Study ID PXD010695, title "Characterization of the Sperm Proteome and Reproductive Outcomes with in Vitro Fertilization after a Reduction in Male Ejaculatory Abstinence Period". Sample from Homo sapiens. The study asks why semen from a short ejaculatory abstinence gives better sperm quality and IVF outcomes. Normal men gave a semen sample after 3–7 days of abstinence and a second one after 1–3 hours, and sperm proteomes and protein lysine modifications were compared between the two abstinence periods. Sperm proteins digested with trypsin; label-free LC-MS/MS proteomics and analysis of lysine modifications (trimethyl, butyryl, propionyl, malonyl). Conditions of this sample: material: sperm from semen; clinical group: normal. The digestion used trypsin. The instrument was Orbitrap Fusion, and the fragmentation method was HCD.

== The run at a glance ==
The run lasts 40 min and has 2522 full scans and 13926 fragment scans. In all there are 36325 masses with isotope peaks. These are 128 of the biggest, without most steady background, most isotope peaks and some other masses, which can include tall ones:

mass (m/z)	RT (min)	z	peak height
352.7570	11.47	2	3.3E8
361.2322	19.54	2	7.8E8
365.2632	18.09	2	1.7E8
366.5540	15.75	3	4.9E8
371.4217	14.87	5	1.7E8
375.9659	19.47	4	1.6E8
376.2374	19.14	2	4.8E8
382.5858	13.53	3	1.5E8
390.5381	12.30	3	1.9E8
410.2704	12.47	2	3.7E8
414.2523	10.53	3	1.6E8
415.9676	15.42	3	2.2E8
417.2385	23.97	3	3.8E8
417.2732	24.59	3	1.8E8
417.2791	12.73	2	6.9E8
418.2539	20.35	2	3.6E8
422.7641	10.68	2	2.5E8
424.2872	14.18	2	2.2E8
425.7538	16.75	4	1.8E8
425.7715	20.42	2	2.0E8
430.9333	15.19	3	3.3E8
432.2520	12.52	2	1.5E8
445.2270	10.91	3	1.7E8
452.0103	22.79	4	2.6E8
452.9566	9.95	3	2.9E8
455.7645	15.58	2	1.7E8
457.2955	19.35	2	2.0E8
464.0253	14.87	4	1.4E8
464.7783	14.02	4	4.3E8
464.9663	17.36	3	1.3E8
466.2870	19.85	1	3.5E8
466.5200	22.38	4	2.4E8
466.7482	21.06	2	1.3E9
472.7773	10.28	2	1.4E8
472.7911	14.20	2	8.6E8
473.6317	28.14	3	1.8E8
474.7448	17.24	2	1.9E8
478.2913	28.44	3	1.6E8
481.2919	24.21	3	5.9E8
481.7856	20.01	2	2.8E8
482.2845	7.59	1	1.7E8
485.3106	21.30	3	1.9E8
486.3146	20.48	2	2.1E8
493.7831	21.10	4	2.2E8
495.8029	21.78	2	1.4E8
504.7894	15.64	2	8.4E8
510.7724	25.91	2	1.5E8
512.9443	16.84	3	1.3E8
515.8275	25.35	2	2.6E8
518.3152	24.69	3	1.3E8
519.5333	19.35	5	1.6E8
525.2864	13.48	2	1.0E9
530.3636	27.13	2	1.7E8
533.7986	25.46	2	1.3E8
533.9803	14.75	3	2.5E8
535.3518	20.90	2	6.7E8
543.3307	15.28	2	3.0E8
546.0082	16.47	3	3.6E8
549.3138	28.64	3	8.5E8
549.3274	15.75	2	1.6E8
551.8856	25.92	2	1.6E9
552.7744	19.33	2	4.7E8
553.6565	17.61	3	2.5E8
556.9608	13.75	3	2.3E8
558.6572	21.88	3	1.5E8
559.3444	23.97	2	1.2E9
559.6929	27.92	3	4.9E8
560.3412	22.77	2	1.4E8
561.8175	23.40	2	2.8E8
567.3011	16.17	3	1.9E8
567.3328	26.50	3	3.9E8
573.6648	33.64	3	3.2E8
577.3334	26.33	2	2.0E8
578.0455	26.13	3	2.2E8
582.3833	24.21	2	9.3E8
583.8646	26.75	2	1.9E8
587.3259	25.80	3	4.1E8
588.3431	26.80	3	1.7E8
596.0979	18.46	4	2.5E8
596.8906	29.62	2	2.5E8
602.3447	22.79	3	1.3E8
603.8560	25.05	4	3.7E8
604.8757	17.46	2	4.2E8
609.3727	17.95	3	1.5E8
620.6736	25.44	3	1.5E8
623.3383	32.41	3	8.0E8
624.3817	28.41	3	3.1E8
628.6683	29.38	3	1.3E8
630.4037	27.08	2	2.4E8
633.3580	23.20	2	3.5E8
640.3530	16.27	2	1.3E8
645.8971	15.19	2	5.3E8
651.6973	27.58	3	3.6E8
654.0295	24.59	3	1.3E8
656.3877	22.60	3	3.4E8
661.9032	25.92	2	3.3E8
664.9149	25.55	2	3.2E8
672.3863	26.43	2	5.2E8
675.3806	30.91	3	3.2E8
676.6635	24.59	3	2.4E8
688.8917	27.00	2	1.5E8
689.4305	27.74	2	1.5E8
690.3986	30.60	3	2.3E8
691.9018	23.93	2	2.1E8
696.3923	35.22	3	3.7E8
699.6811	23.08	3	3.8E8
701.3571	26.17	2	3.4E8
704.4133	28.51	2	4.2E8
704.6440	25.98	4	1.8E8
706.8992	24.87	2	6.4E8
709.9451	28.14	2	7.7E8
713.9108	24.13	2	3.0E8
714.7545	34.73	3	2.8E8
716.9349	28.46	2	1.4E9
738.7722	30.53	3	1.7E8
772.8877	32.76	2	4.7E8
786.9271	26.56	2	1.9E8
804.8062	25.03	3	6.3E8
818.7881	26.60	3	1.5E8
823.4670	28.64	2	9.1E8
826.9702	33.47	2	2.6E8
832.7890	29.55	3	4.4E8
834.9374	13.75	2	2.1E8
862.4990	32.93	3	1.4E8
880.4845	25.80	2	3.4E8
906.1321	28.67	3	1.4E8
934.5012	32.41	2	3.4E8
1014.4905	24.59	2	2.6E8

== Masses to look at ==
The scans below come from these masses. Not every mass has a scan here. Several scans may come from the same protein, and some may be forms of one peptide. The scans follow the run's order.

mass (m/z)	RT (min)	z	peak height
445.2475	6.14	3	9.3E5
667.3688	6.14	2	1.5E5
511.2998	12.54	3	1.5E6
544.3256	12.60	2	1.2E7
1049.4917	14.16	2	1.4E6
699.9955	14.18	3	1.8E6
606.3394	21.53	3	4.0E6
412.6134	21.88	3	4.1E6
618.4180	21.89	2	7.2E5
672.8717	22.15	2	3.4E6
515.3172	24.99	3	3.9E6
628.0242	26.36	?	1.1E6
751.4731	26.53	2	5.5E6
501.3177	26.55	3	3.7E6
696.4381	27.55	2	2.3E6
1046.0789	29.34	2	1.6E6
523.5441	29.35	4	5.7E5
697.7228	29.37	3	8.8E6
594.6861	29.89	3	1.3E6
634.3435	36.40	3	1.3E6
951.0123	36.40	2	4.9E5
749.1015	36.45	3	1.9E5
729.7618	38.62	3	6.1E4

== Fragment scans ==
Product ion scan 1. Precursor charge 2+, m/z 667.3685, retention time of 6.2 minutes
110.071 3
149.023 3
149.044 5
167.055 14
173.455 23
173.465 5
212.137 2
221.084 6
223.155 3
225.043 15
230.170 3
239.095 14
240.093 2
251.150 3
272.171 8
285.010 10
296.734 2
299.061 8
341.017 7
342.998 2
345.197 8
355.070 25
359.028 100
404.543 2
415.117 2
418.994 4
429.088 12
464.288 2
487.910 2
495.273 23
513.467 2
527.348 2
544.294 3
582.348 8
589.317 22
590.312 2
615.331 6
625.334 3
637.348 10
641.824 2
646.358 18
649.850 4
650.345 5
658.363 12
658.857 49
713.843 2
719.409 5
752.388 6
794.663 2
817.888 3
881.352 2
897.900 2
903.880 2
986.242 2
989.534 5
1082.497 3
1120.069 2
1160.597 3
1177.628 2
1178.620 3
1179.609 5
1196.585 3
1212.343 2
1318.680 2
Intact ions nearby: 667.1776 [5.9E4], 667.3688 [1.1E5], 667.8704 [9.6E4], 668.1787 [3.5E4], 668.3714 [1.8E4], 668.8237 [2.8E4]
Fragment ions: 110.071 [Imm-H], 230.170 [intact tag], 272.171 [y_2], 345.197 [b_1], 495.273 [y_9++], 544.294 [b_3], 582.348 [y_5], 615.331 [b_4], 658.363 [p-H2O++], 658.857 [p-NH3++], 719.409 [y_6], 752.388 [b_5], 989.534 [y_9]
Rank 1: (tmt)-DAQAHPGRPR (near certain, 99%)

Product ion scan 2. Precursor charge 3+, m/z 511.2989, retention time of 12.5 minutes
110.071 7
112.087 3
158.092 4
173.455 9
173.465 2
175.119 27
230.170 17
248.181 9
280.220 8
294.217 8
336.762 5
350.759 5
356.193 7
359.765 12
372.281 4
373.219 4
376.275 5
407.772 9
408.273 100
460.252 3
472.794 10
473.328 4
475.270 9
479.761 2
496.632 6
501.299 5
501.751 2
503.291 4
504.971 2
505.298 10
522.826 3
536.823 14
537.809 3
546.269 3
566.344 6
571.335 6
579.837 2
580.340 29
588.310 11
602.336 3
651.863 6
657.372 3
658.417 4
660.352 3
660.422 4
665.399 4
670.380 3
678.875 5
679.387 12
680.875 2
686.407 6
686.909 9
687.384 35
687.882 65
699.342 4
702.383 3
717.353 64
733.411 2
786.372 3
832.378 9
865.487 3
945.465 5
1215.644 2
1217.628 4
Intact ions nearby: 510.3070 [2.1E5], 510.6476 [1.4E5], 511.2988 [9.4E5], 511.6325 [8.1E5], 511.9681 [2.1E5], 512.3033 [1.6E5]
Fragment ions: 112.087 [Imm-R-NH3], 158.092 [y_1-NH3], 175.119 [y_1], 230.170 [intact tag], 294.217 [b_1++], 350.759 [b_2++], 356.193 [y_3-NH3], 373.219 [y_3], 408.273 [b_3++], 460.252 [y_4], 472.794 [b_4++], 505.298 [p-H2O+++], 536.823 [b_5++], 571.335 [b_6-H2O++], 580.340 [b_6++], 588.310 [y_5], 670.380 [b_8-H2O++], 679.387 [b_8++], 699.342 [y_6-H2O], 717.353 [y_6], 832.378 [y_7], 945.465 [y_8]
Rank 1: (tmt)-K(tmt)LN(deam)EQSPTR (near certain, 99%)

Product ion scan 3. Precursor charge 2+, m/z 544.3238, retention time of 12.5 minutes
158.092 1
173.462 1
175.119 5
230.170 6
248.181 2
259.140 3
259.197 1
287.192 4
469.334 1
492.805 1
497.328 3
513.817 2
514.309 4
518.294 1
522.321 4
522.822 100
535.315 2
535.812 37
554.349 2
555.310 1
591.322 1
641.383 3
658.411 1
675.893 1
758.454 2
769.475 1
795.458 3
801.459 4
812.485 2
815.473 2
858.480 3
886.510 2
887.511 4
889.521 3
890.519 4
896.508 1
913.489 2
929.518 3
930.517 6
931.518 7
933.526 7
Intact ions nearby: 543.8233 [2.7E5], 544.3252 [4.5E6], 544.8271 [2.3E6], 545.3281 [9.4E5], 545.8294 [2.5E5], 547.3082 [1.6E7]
Fragment ions: -
Rank 1: no peptide assigned

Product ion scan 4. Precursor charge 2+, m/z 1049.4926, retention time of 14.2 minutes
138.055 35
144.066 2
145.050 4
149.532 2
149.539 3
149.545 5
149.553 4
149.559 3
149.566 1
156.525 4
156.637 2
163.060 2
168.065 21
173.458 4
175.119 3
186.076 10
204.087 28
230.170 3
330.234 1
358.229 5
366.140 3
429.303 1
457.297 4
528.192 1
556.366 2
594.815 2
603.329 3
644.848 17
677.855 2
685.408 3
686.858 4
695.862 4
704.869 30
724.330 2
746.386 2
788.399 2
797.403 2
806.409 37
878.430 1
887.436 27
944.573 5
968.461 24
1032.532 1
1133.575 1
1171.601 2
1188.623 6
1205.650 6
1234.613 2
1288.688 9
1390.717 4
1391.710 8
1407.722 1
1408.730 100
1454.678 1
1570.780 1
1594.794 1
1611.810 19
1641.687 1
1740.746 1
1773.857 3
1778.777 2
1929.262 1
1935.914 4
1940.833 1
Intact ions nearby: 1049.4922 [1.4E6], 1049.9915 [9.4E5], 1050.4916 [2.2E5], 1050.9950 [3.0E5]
Fragment ions: 138.055 [oxonium HexNAc fragment], 144.066 [oxonium HexNAc fragment], 168.065 [oxonium HexNAc-2H2O], 175.119 [y_1], 186.076 [oxonium HexNAc-H2O], 204.087 [oxonium HexNAc], 230.170 [intact tag], 330.234 [a_1], 358.229 [b_1], 366.140 [oxonium HexHexNAc], 429.303 [a_2], 457.297 [b_2], 528.192 [oxonium Hex2HexNAc], 556.366 [b_3], 603.329 [Y0++], 685.408 [b_4], 704.869 [Y1++], 806.409 [Y2++], 887.436 [Y3++], 968.461 [Y4++], 1205.650 [Y0], 1408.730 [Y1], 1611.810 [Y2], 1773.857 [Y3], 1935.914 [Y4]
Rank 1: (tmt)-QVVEN(HexNAc2Hex3)MTR (very likely, 90%)

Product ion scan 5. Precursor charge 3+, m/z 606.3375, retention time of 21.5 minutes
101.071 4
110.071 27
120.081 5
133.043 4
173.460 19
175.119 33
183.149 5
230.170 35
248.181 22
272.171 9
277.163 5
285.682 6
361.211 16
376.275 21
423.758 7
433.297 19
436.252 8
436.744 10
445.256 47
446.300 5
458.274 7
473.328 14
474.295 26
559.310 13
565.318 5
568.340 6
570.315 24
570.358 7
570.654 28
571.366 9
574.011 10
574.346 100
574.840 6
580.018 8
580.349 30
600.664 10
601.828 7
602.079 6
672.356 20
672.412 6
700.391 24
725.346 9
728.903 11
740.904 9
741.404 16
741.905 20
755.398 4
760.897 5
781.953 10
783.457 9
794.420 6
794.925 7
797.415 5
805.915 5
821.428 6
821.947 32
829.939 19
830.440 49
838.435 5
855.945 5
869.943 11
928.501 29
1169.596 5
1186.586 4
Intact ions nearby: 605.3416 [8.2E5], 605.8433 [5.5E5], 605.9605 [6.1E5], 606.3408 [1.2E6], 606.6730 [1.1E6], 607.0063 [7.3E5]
Fragment ions: 101.071 [Imm-Q], 175.119 [y_1], 230.170 [intact tag], 361.211 [b_1], 436.252 [y_5-H2O++], 436.744 [y_5-NH3++], 445.256 [y_5++], 446.300 [a_2], 474.295 [b_2], 559.310 [y_7++], 600.664 [p-NH3+++], 672.356 [y_9++], 700.391 [b_4], 728.903 [y_10++], 821.947 [b_10++], 928.501 [b_6]
Rank 1: (tmt)-MLPEIDQNK(tmt)DR (very likely, 95%)

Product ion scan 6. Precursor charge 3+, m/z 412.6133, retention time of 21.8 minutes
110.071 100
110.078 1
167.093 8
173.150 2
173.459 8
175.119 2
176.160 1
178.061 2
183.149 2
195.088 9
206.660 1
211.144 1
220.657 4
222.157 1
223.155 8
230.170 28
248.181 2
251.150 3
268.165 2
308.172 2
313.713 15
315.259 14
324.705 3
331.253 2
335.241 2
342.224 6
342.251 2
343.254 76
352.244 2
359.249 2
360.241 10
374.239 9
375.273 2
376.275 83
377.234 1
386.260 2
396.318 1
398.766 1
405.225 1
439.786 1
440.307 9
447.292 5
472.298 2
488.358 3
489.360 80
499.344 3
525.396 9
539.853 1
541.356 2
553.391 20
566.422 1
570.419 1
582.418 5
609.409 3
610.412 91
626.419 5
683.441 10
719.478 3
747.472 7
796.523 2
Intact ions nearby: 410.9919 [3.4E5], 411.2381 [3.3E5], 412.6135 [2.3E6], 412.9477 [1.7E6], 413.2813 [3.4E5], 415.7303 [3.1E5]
Fragment ions: 110.071 [Imm-H], 167.093 [internal GH-CO], 183.149 [internal PL-CO], 195.088 [internal GH], 211.144 [internal PL], 223.155 [internal HI-CO], 230.170 [intact tag], 251.150 [internal HI], 268.165 [internal PLG], 308.172 [internal LGH], 313.713 [y_3++], 315.259 [a_1], 342.224 [y_4++], 343.254 [b_1], 359.249 [y_1-NH3], 374.239 [b_5++], 376.275 [y_1], 398.766 [y_5++], 405.225 [internal PLGH], 440.307 [b_2], 447.292 [y_6++], 489.360 [y_2], 525.396 [a_3], 553.391 [b_3], 582.418 [a_4], 610.412 [b_4], 626.419 [y_3], 683.441 [y_4], 719.478 [a_5], 747.472 [b_5], 796.523 [y_5]
Rank 1: (tmt)-LPLGHIK(tmt) (near certain, 99%)

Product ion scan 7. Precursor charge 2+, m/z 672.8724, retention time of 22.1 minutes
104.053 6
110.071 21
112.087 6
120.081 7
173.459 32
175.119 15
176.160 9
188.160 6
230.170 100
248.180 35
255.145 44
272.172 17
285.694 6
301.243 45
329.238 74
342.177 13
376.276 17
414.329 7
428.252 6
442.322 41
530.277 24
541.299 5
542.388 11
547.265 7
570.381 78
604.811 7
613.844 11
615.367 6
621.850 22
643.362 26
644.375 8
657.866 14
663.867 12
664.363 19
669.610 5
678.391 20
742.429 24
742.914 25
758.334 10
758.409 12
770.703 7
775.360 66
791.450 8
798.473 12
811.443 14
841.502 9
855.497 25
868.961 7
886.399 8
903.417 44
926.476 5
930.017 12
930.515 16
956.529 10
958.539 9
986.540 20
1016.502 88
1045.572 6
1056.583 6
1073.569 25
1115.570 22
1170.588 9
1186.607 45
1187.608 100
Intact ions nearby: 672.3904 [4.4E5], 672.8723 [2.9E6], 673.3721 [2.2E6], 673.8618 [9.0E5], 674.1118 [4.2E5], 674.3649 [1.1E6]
Fragment ions: 104.053 [Imm-M], 112.087 [Imm-R-NH3], 175.119 [y_1], 230.170 [intact tag], 255.145 [y_2-NH3], 272.172 [y_2], 301.243 [a_1], 329.238 [b_1], 342.177 [y_3-NH3], 414.329 [a_2], 442.322 [b_2], 542.388 [a_3], 547.265 [y_5], 570.381 [b_3], 663.867 [p-H2O++], 664.363 [p-NH3++], 758.334 [y_7-NH3], 775.360 [y_7], 798.473 [b_5], 855.497 [b_6], 886.399 [y_8-NH3], 903.417 [y_8], 958.539 [a_7], 986.540 [b_7], 1016.502 [y_9], 1045.572 [a_8], 1073.569 [b_8]
Rank 1: (tmt)-VIQPMGMSPR (near certain, 99%)

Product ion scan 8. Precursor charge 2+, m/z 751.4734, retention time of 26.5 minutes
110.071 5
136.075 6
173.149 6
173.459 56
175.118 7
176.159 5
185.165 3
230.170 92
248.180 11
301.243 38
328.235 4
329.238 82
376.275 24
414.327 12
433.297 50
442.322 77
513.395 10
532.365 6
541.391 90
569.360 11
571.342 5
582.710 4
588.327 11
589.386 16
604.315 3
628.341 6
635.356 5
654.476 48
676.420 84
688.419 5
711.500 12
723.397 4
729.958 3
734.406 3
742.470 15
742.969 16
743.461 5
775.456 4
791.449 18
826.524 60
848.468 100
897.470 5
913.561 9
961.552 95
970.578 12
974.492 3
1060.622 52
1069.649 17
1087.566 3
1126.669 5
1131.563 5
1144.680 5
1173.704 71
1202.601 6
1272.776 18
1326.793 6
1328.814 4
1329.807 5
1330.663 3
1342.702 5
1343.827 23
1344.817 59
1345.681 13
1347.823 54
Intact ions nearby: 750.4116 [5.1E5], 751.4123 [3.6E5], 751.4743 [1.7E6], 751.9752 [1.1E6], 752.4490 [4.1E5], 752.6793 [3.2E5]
Fragment ions: 230.170 [intact tag], 301.243 [a_1], 329.238 [b_1], 376.275 [y_1], 414.327 [a_2], 433.297 [y_2], 442.322 [b_2], 513.395 [a_3], 532.365 [y_3], 541.391 [b_3], 589.386 [y_4], 654.476 [b_4], 676.420 [y_5], 711.500 [b_5], 742.470 [p-H2O++], 742.969 [p-H2O++ M+1], 791.449 [y_6], 826.524 [b_6], 848.468 [y_7], 913.561 [b_7], 961.552 [y_8], 970.578 [b_8], 1060.622 [y_9], 1069.649 [b_9], 1126.669 [b_10], 1173.704 [y_10]
Rank 1: (tmt)-VLVLGDSGVGK(tmt) (near certain, 99%)

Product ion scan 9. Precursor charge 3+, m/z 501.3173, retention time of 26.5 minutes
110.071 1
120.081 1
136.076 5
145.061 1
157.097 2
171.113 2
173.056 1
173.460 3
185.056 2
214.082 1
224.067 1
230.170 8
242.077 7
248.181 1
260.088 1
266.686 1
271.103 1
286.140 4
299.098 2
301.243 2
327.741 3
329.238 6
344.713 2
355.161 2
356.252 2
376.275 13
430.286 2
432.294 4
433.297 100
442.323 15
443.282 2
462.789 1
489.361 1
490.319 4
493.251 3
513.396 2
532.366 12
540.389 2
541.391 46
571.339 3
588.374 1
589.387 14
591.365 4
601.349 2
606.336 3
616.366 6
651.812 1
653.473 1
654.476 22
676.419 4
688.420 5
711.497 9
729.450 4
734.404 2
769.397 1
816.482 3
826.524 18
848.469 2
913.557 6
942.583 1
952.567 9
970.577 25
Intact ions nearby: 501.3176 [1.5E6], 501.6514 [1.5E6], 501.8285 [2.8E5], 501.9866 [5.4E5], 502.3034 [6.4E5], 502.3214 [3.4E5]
Same neutral mass as scan 8, in a different charge state and at about the same time. Recurring here: that scan's b_7, b_8, y_1, y_2, y_3, y_4, y_5 and y_7.
Fragment ions: 145.061 [internal SG], 157.097 [internal GV], 171.113 [internal LG], 173.056 [internal GD], 230.170 [intact tag], 242.077 [internal GDS-H2O], 260.088 [internal GDS], 266.686 [y_3++], 286.140 [internal LGD], 301.243 [a_1], 329.238 [b_1], 376.275 [y_1], 433.297 [y_2], 442.323 [b_2], 513.396 [a_3], 532.366 [y_3], 541.391 [b_3], 589.387 [y_4], 654.476 [b_4], 676.419 [y_5], 711.497 [b_5], 826.524 [b_6], 848.469 [y_7], 913.557 [b_7], 942.583 [a_8], 952.567 [b_8-H2O], 970.577 [b_8]
Rank 1: (tmt)-VLVLGDSGVGK(tmt) (very likely, 95%)

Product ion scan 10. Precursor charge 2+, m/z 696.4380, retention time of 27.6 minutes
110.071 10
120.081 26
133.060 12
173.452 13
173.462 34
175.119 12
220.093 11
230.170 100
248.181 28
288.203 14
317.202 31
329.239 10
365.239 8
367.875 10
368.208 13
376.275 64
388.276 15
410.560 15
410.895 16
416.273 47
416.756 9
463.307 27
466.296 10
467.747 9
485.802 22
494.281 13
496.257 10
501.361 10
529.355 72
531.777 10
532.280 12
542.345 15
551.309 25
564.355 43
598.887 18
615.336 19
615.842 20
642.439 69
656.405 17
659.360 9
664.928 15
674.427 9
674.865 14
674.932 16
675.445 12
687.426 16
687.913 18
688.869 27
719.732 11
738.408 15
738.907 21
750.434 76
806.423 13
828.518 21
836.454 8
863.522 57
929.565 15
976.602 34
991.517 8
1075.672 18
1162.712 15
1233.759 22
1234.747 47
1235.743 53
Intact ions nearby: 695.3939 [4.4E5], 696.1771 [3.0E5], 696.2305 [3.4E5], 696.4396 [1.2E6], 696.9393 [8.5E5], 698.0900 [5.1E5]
Fragment ions: 230.170 [intact tag], 317.202 [b_1], 376.275 [y_1], 388.276 [a_2], 416.273 [b_2], 463.307 [y_2], 501.361 [a_3], 529.355 [b_3], 564.355 [y_3], 642.439 [b_4], 687.426 [p-H2O++], 750.434 [y_4], 828.518 [b_5], 863.522 [y_5], 929.565 [b_6], 976.602 [y_6], 1075.672 [y_7]
Rank 1: (tmt)-SVIIWTSK(tmt) (near certain, 99%)

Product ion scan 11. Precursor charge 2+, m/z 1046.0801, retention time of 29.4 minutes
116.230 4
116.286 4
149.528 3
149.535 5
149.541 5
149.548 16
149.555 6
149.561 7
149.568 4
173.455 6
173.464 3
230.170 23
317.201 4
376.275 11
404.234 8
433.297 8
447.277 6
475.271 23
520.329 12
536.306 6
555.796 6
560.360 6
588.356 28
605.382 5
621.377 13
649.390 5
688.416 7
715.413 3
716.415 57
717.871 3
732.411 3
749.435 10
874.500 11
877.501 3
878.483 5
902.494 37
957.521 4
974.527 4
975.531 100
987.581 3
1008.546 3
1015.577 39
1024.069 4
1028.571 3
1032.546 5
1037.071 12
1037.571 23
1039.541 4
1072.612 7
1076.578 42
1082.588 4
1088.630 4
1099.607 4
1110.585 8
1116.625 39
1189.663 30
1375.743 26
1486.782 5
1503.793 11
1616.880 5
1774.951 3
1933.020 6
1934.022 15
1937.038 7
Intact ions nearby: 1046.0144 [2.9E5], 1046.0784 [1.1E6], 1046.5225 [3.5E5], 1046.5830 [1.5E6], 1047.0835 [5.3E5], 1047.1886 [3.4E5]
Fragment ions: 230.170 [intact tag], 317.201 [b_1], 376.275 [y_1], 404.234 [b_2], 433.297 [y_2], 447.277 [a_3], 475.271 [b_3], 520.329 [y_3], 560.360 [a_4], 588.356 [b_4], 621.377 [y_4], 688.416 [a_5], 716.415 [b_5], 732.411 [y_5-NH3], 749.435 [y_5], 874.500 [a_6], 878.483 [y_6], 902.494 [b_6], 957.521 [y_7-H2O], 975.531 [y_7], 987.581 [a_7], 1015.577 [b_7], 1037.071 [p-H2O++], 1037.571 [p-NH3++], 1076.578 [y_8], 1088.630 [a_8], 1099.607 [b_8-NH3], 1116.625 [b_8], 1189.663 [y_9], 1375.743 [y_10], 1486.782 [y_11-NH3], 1503.793 [y_11], 1616.880 [y_12], 1774.951 [y_14]
Rank 1: (tmt)-SSALQWLTPEQTSGK(tmt) (near certain, 99%)

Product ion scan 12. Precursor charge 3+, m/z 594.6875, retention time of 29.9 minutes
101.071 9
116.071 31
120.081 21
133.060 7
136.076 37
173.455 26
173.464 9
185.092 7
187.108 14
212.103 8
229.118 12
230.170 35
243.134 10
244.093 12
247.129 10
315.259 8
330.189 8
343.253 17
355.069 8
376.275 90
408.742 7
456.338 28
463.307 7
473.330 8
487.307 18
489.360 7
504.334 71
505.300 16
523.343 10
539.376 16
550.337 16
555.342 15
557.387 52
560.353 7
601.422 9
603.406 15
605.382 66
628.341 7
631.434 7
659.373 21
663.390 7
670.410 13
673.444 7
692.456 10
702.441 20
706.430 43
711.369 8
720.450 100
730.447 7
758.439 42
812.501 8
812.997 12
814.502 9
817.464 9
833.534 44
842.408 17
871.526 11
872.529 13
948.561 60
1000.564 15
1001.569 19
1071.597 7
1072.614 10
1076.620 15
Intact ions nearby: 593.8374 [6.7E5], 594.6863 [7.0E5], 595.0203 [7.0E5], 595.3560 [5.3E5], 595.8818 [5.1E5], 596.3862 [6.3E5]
Fragment ions: 101.071 [Imm-Q], 136.076 [Imm-Y], 229.118 [internal LD], 230.170 [intact tag], 244.093 [internal DQ], 315.259 [a_1], 343.253 [b_1], 376.275 [y_1], 408.742 [y_5-H2O++], 456.338 [b_2], 487.307 [y_2-NH3], 504.334 [y_2], 539.376 [b_3-H2O], 557.387 [b_3], 605.382 [y_3], 692.456 [a_4], 702.441 [b_4-H2O], 706.430 [y_4], 720.450 [b_4], 817.464 [y_5-NH3], 833.534 [b_5], 948.561 [b_6], 1076.620 [b_7]
Rank 1: (tmt)-LITYLDQTTQK(tmt) (near certain, 99%)
Probable second peptide in the scan: (tmt)-FQPGVLEAP [z=2] - 116.071 [y_1], 187.108 [y_2], 505.300 [b_2], 659.373 [b_4], 758.439 [b_5], 871.526 [b_6], 1000.564 [b_7], 1071.597 [b_8]

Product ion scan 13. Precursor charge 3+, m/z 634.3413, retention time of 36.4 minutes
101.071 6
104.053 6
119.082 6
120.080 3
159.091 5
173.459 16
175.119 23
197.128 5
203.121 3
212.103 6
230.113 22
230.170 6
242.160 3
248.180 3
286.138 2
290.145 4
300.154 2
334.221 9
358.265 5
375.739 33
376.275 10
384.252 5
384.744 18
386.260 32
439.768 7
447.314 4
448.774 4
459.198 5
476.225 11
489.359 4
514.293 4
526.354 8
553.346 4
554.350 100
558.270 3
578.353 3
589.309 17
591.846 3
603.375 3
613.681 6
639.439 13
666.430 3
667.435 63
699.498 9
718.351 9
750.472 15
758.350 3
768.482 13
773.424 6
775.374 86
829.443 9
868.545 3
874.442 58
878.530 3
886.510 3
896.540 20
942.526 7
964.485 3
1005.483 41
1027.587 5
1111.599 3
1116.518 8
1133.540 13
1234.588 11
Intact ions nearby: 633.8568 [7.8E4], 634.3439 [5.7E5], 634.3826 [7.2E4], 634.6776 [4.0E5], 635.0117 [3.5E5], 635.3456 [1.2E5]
Fragment ions: 101.071 [Imm-Q], 104.053 [Imm-M], 159.091 [Imm-W], 175.119 [y_1], 197.128 [internal VP], 212.103 [internal TQ-H2O], 230.113 [internal TQ], 230.170 [intact tag], 286.138 [internal VGE], 290.145 [y_2], 300.154 [internal GEL], 358.265 [a_2], 386.260 [b_2], 459.198 [y_3-NH3], 476.225 [y_3], 526.354 [a_4], 554.350 [b_4], 558.270 [y_9-H2O++], 589.309 [y_4], 639.439 [a_5], 667.435 [b_5], 718.351 [y_5], 750.472 [b_6-H2O], 758.350 [y_6-NH3], 768.482 [b_6], 775.374 [y_6], 868.545 [a_7], 874.442 [y_7], 878.530 [b_7-H2O], 896.540 [b_7], 1005.483 [y_8], 1027.587 [b_8], 1116.518 [y_9-NH3], 1133.540 [y_9], 1234.588 [y_10]
Rank 1: (tmt)-GVPAITQMVGELWDR (very likely, 90%)

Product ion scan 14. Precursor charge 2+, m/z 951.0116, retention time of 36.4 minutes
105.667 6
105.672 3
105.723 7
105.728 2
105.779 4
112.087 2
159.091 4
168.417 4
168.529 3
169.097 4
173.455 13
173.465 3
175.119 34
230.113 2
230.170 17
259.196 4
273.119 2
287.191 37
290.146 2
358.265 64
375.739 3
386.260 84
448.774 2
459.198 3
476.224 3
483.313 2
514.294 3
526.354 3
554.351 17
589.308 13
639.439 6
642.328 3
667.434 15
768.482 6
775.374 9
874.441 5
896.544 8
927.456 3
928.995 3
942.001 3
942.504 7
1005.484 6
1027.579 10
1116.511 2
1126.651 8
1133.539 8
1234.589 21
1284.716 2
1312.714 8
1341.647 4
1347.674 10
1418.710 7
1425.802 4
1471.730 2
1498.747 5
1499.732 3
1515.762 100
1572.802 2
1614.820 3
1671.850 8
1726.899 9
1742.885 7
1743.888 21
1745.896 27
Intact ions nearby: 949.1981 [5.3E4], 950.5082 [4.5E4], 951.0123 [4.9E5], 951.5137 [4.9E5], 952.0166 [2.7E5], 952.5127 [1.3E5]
The same neutral mass as scan 13, in a different charge state and at about the same time. Recurring here: scan 13's y_2, y_3, y_4, y_6, y_7, y_8, y_9 and y_10.
Fragment ions: 112.087 [Imm-R-NH3], 159.091 [Imm-W], 169.097 [internal PA], 175.119 [y_1], 230.113 [internal TQ], 230.170 [intact tag], 259.196 [a_1], 273.119 [y_2-NH3], 287.191 [b_1], 290.146 [y_2], 358.265 [a_2], 386.260 [b_2], 459.198 [y_3-NH3], 476.224 [y_3], 483.313 [b_3], 526.354 [a_4], 554.351 [b_4], 589.308 [y_4], 639.439 [a_5], 642.328 [internal PAITQM], 667.434 [b_5], 768.482 [b_6], 775.374 [y_6], 874.441 [y_7], 896.544 [b_7], 942.001 [p-H2O++], 942.504 [p-NH3++], 1005.484 [y_8], 1027.579 [b_8], 1116.511 [y_9-NH3], 1126.651 [b_9], 1133.539 [y_9], 1234.589 [y_10], 1284.716 [a_11], 1312.714 [b_11], 1347.674 [y_11], 1418.710 [y_12], 1425.802 [b_12], 1498.747 [y_13-NH3], 1515.762 [y_13], 1614.820 [y_14], 1726.899 [b_14]
Rank 1: (tmt)-GVPAITQMVGELWDR (near certain, 99%)

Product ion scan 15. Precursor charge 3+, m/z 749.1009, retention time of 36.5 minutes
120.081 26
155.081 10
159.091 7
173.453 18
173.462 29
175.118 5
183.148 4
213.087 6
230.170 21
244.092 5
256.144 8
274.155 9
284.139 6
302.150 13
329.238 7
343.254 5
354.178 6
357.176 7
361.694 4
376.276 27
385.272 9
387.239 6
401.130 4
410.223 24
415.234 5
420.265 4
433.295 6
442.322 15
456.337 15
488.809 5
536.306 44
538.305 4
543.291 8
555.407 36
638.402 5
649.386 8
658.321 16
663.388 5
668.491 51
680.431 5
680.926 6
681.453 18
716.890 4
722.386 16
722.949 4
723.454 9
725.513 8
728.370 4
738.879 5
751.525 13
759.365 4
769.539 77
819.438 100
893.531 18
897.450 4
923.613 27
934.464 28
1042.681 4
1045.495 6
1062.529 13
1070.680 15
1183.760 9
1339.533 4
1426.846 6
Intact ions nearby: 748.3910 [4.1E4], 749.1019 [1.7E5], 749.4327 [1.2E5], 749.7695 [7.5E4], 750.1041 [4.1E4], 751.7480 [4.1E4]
Fragment ions: 120.081 [Imm-F], 155.081 [internal PG], 159.091 [Imm-W], 213.087 [internal DP], 230.170 [intact tag], 244.092 [internal QD], 256.144 [internal PW-CO], 284.139 [internal PW], 302.150 [internal PGF], 329.238 [b_1], 357.176 [internal LQD], 361.694 [y_3++], 376.276 [y_1], 410.223 [y_4++], 415.234 [internal PGFL], 442.322 [b_2], 536.306 [y_2], 543.291 [internal PGFLQ], 555.407 [b_3], 658.321 [internal PGFLQD], 668.491 [b_4], 722.386 [y_3], 738.879 [y_10++], 751.525 [b_5-H2O], 769.539 [b_5], 819.438 [y_4], 923.613 [b_7], 934.464 [y_5], 1042.681 [a_8], 1045.495 [y_6-NH3], 1062.529 [y_6], 1070.680 [b_8], 1183.760 [b_9], 1426.846 [b_11]
Rank 1: (tmt)-VLLITPGFLQDPWC(cam)K(tmt) (near certain, 99%)

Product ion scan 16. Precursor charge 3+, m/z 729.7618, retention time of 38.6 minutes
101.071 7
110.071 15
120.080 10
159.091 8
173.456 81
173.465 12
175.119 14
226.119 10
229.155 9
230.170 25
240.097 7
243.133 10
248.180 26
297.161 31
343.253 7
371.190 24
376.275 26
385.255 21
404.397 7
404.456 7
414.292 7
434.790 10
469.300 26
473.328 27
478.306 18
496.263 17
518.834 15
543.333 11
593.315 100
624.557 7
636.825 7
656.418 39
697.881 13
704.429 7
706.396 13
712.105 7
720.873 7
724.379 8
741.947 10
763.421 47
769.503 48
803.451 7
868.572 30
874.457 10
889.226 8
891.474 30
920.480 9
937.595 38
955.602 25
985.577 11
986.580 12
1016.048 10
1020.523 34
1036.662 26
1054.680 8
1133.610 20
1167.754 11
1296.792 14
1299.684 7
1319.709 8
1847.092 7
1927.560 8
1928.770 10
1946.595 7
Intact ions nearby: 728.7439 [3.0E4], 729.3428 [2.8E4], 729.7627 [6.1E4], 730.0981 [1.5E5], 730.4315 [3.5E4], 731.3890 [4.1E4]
Fragment ions: 101.071 [Imm-Q], 110.071 [Imm-H], 175.119 [y_1], 230.170 [intact tag], 243.133 [internal EL], 297.161 [y_5++], 343.253 [b_1], 371.190 [internal LEQ], 414.292 [b_2], 496.263 [y_4], 543.333 [b_3], 593.315 [y_5], 656.418 [b_4], 706.396 [y_6], 763.421 [y_7], 769.503 [b_5], 868.572 [b_6], 874.457 [y_8-NH3], 891.474 [y_8], 937.595 [b_7-H2O], 955.602 [b_7], 1020.523 [y_9], 1036.662 [b_8-H2O], 1054.680 [b_8], 1133.610 [y_10], 1167.754 [b_9], 1296.792 [b_10], 1319.709 [y_12]
Rank 1: (tmt)-LAELLVSVLEQGLPPSHR (near certain, 99%)

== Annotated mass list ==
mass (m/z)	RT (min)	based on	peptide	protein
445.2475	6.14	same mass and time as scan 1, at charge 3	(tmt)-DAQAHPGRPR	GAA
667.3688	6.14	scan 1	(tmt)-DAQAHPGRPR	GAA
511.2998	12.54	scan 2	(tmt)-K(tmt)LN(deam)EQSPTR	SEC22B
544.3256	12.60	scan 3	not assigned	-
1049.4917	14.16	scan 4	(tmt)-QVVEN(HexNAc2Hex3)MTR	GAA
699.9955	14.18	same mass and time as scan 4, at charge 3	(tmt)-QVVEN(HexNAc2Hex3)MTR	GAA
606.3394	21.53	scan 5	(tmt)-MLPEIDQNK(tmt)DR	EIF4G2
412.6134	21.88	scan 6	(tmt)-LPLGHIK(tmt)	LTA4H
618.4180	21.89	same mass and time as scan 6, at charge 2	(tmt)-LPLGHIK(tmt)	LTA4H
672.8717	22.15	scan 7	(tmt)-VIQPMGMSPR	RIC8A
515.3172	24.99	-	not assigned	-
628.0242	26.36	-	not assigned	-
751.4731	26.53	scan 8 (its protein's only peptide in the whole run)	(tmt)-VLVLGDSGVGK(tmt)	RABL3 (rests on one peptide)
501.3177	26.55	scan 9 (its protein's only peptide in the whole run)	(tmt)-VLVLGDSGVGK(tmt)	RABL3 (rests on one peptide)
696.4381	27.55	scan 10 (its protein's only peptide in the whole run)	(tmt)-SVIIWTSK(tmt)	IFT122 (rests on one peptide)
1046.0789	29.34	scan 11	(tmt)-SSALQWLTPEQTSGK(tmt)	LTA4H
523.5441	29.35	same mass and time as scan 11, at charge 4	(tmt)-SSALQWLTPEQTSGK(tmt)	LTA4H
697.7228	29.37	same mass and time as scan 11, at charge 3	(tmt)-SSALQWLTPEQTSGK(tmt)	LTA4H
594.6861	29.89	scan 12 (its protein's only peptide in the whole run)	(tmt)-LITYLDQTTQK(tmt)	CUL4B (rests on one peptide)
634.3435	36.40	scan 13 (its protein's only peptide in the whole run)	(tmt)-GVPAITQMVGELWDR	SPMIP7 (rests on one peptide)
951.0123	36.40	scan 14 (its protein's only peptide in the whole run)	(tmt)-GVPAITQMVGELWDR	SPMIP7 (rests on one peptide)
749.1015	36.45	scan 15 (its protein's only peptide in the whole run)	(tmt)-VLLITPGFLQDPWC(cam)K(tmt)	TIRAP (rests on one peptide)
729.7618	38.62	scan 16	(tmt)-LAELLVSVLEQGLPPSHR	RIC8A

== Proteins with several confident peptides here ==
- Scans 1 and 4: 2 peptides of Lysosomal alpha-glucosidase (GAA, P10253). These scans cover residues 67-76 and 386-393 of its 952 residues.
- Scans 6 and 11: 2 peptides of Leukotriene A-4 hydrolase (LTA4H, P09960). These scans cover residues 113-127 and 513-519 of its 611 residues.
- Scans 7 and 16: 2 peptides of Chaperone Ric-8A (RIC8A, Q9NPQ8). These scans cover residues 46-63 and 495-504 of its 531 residues.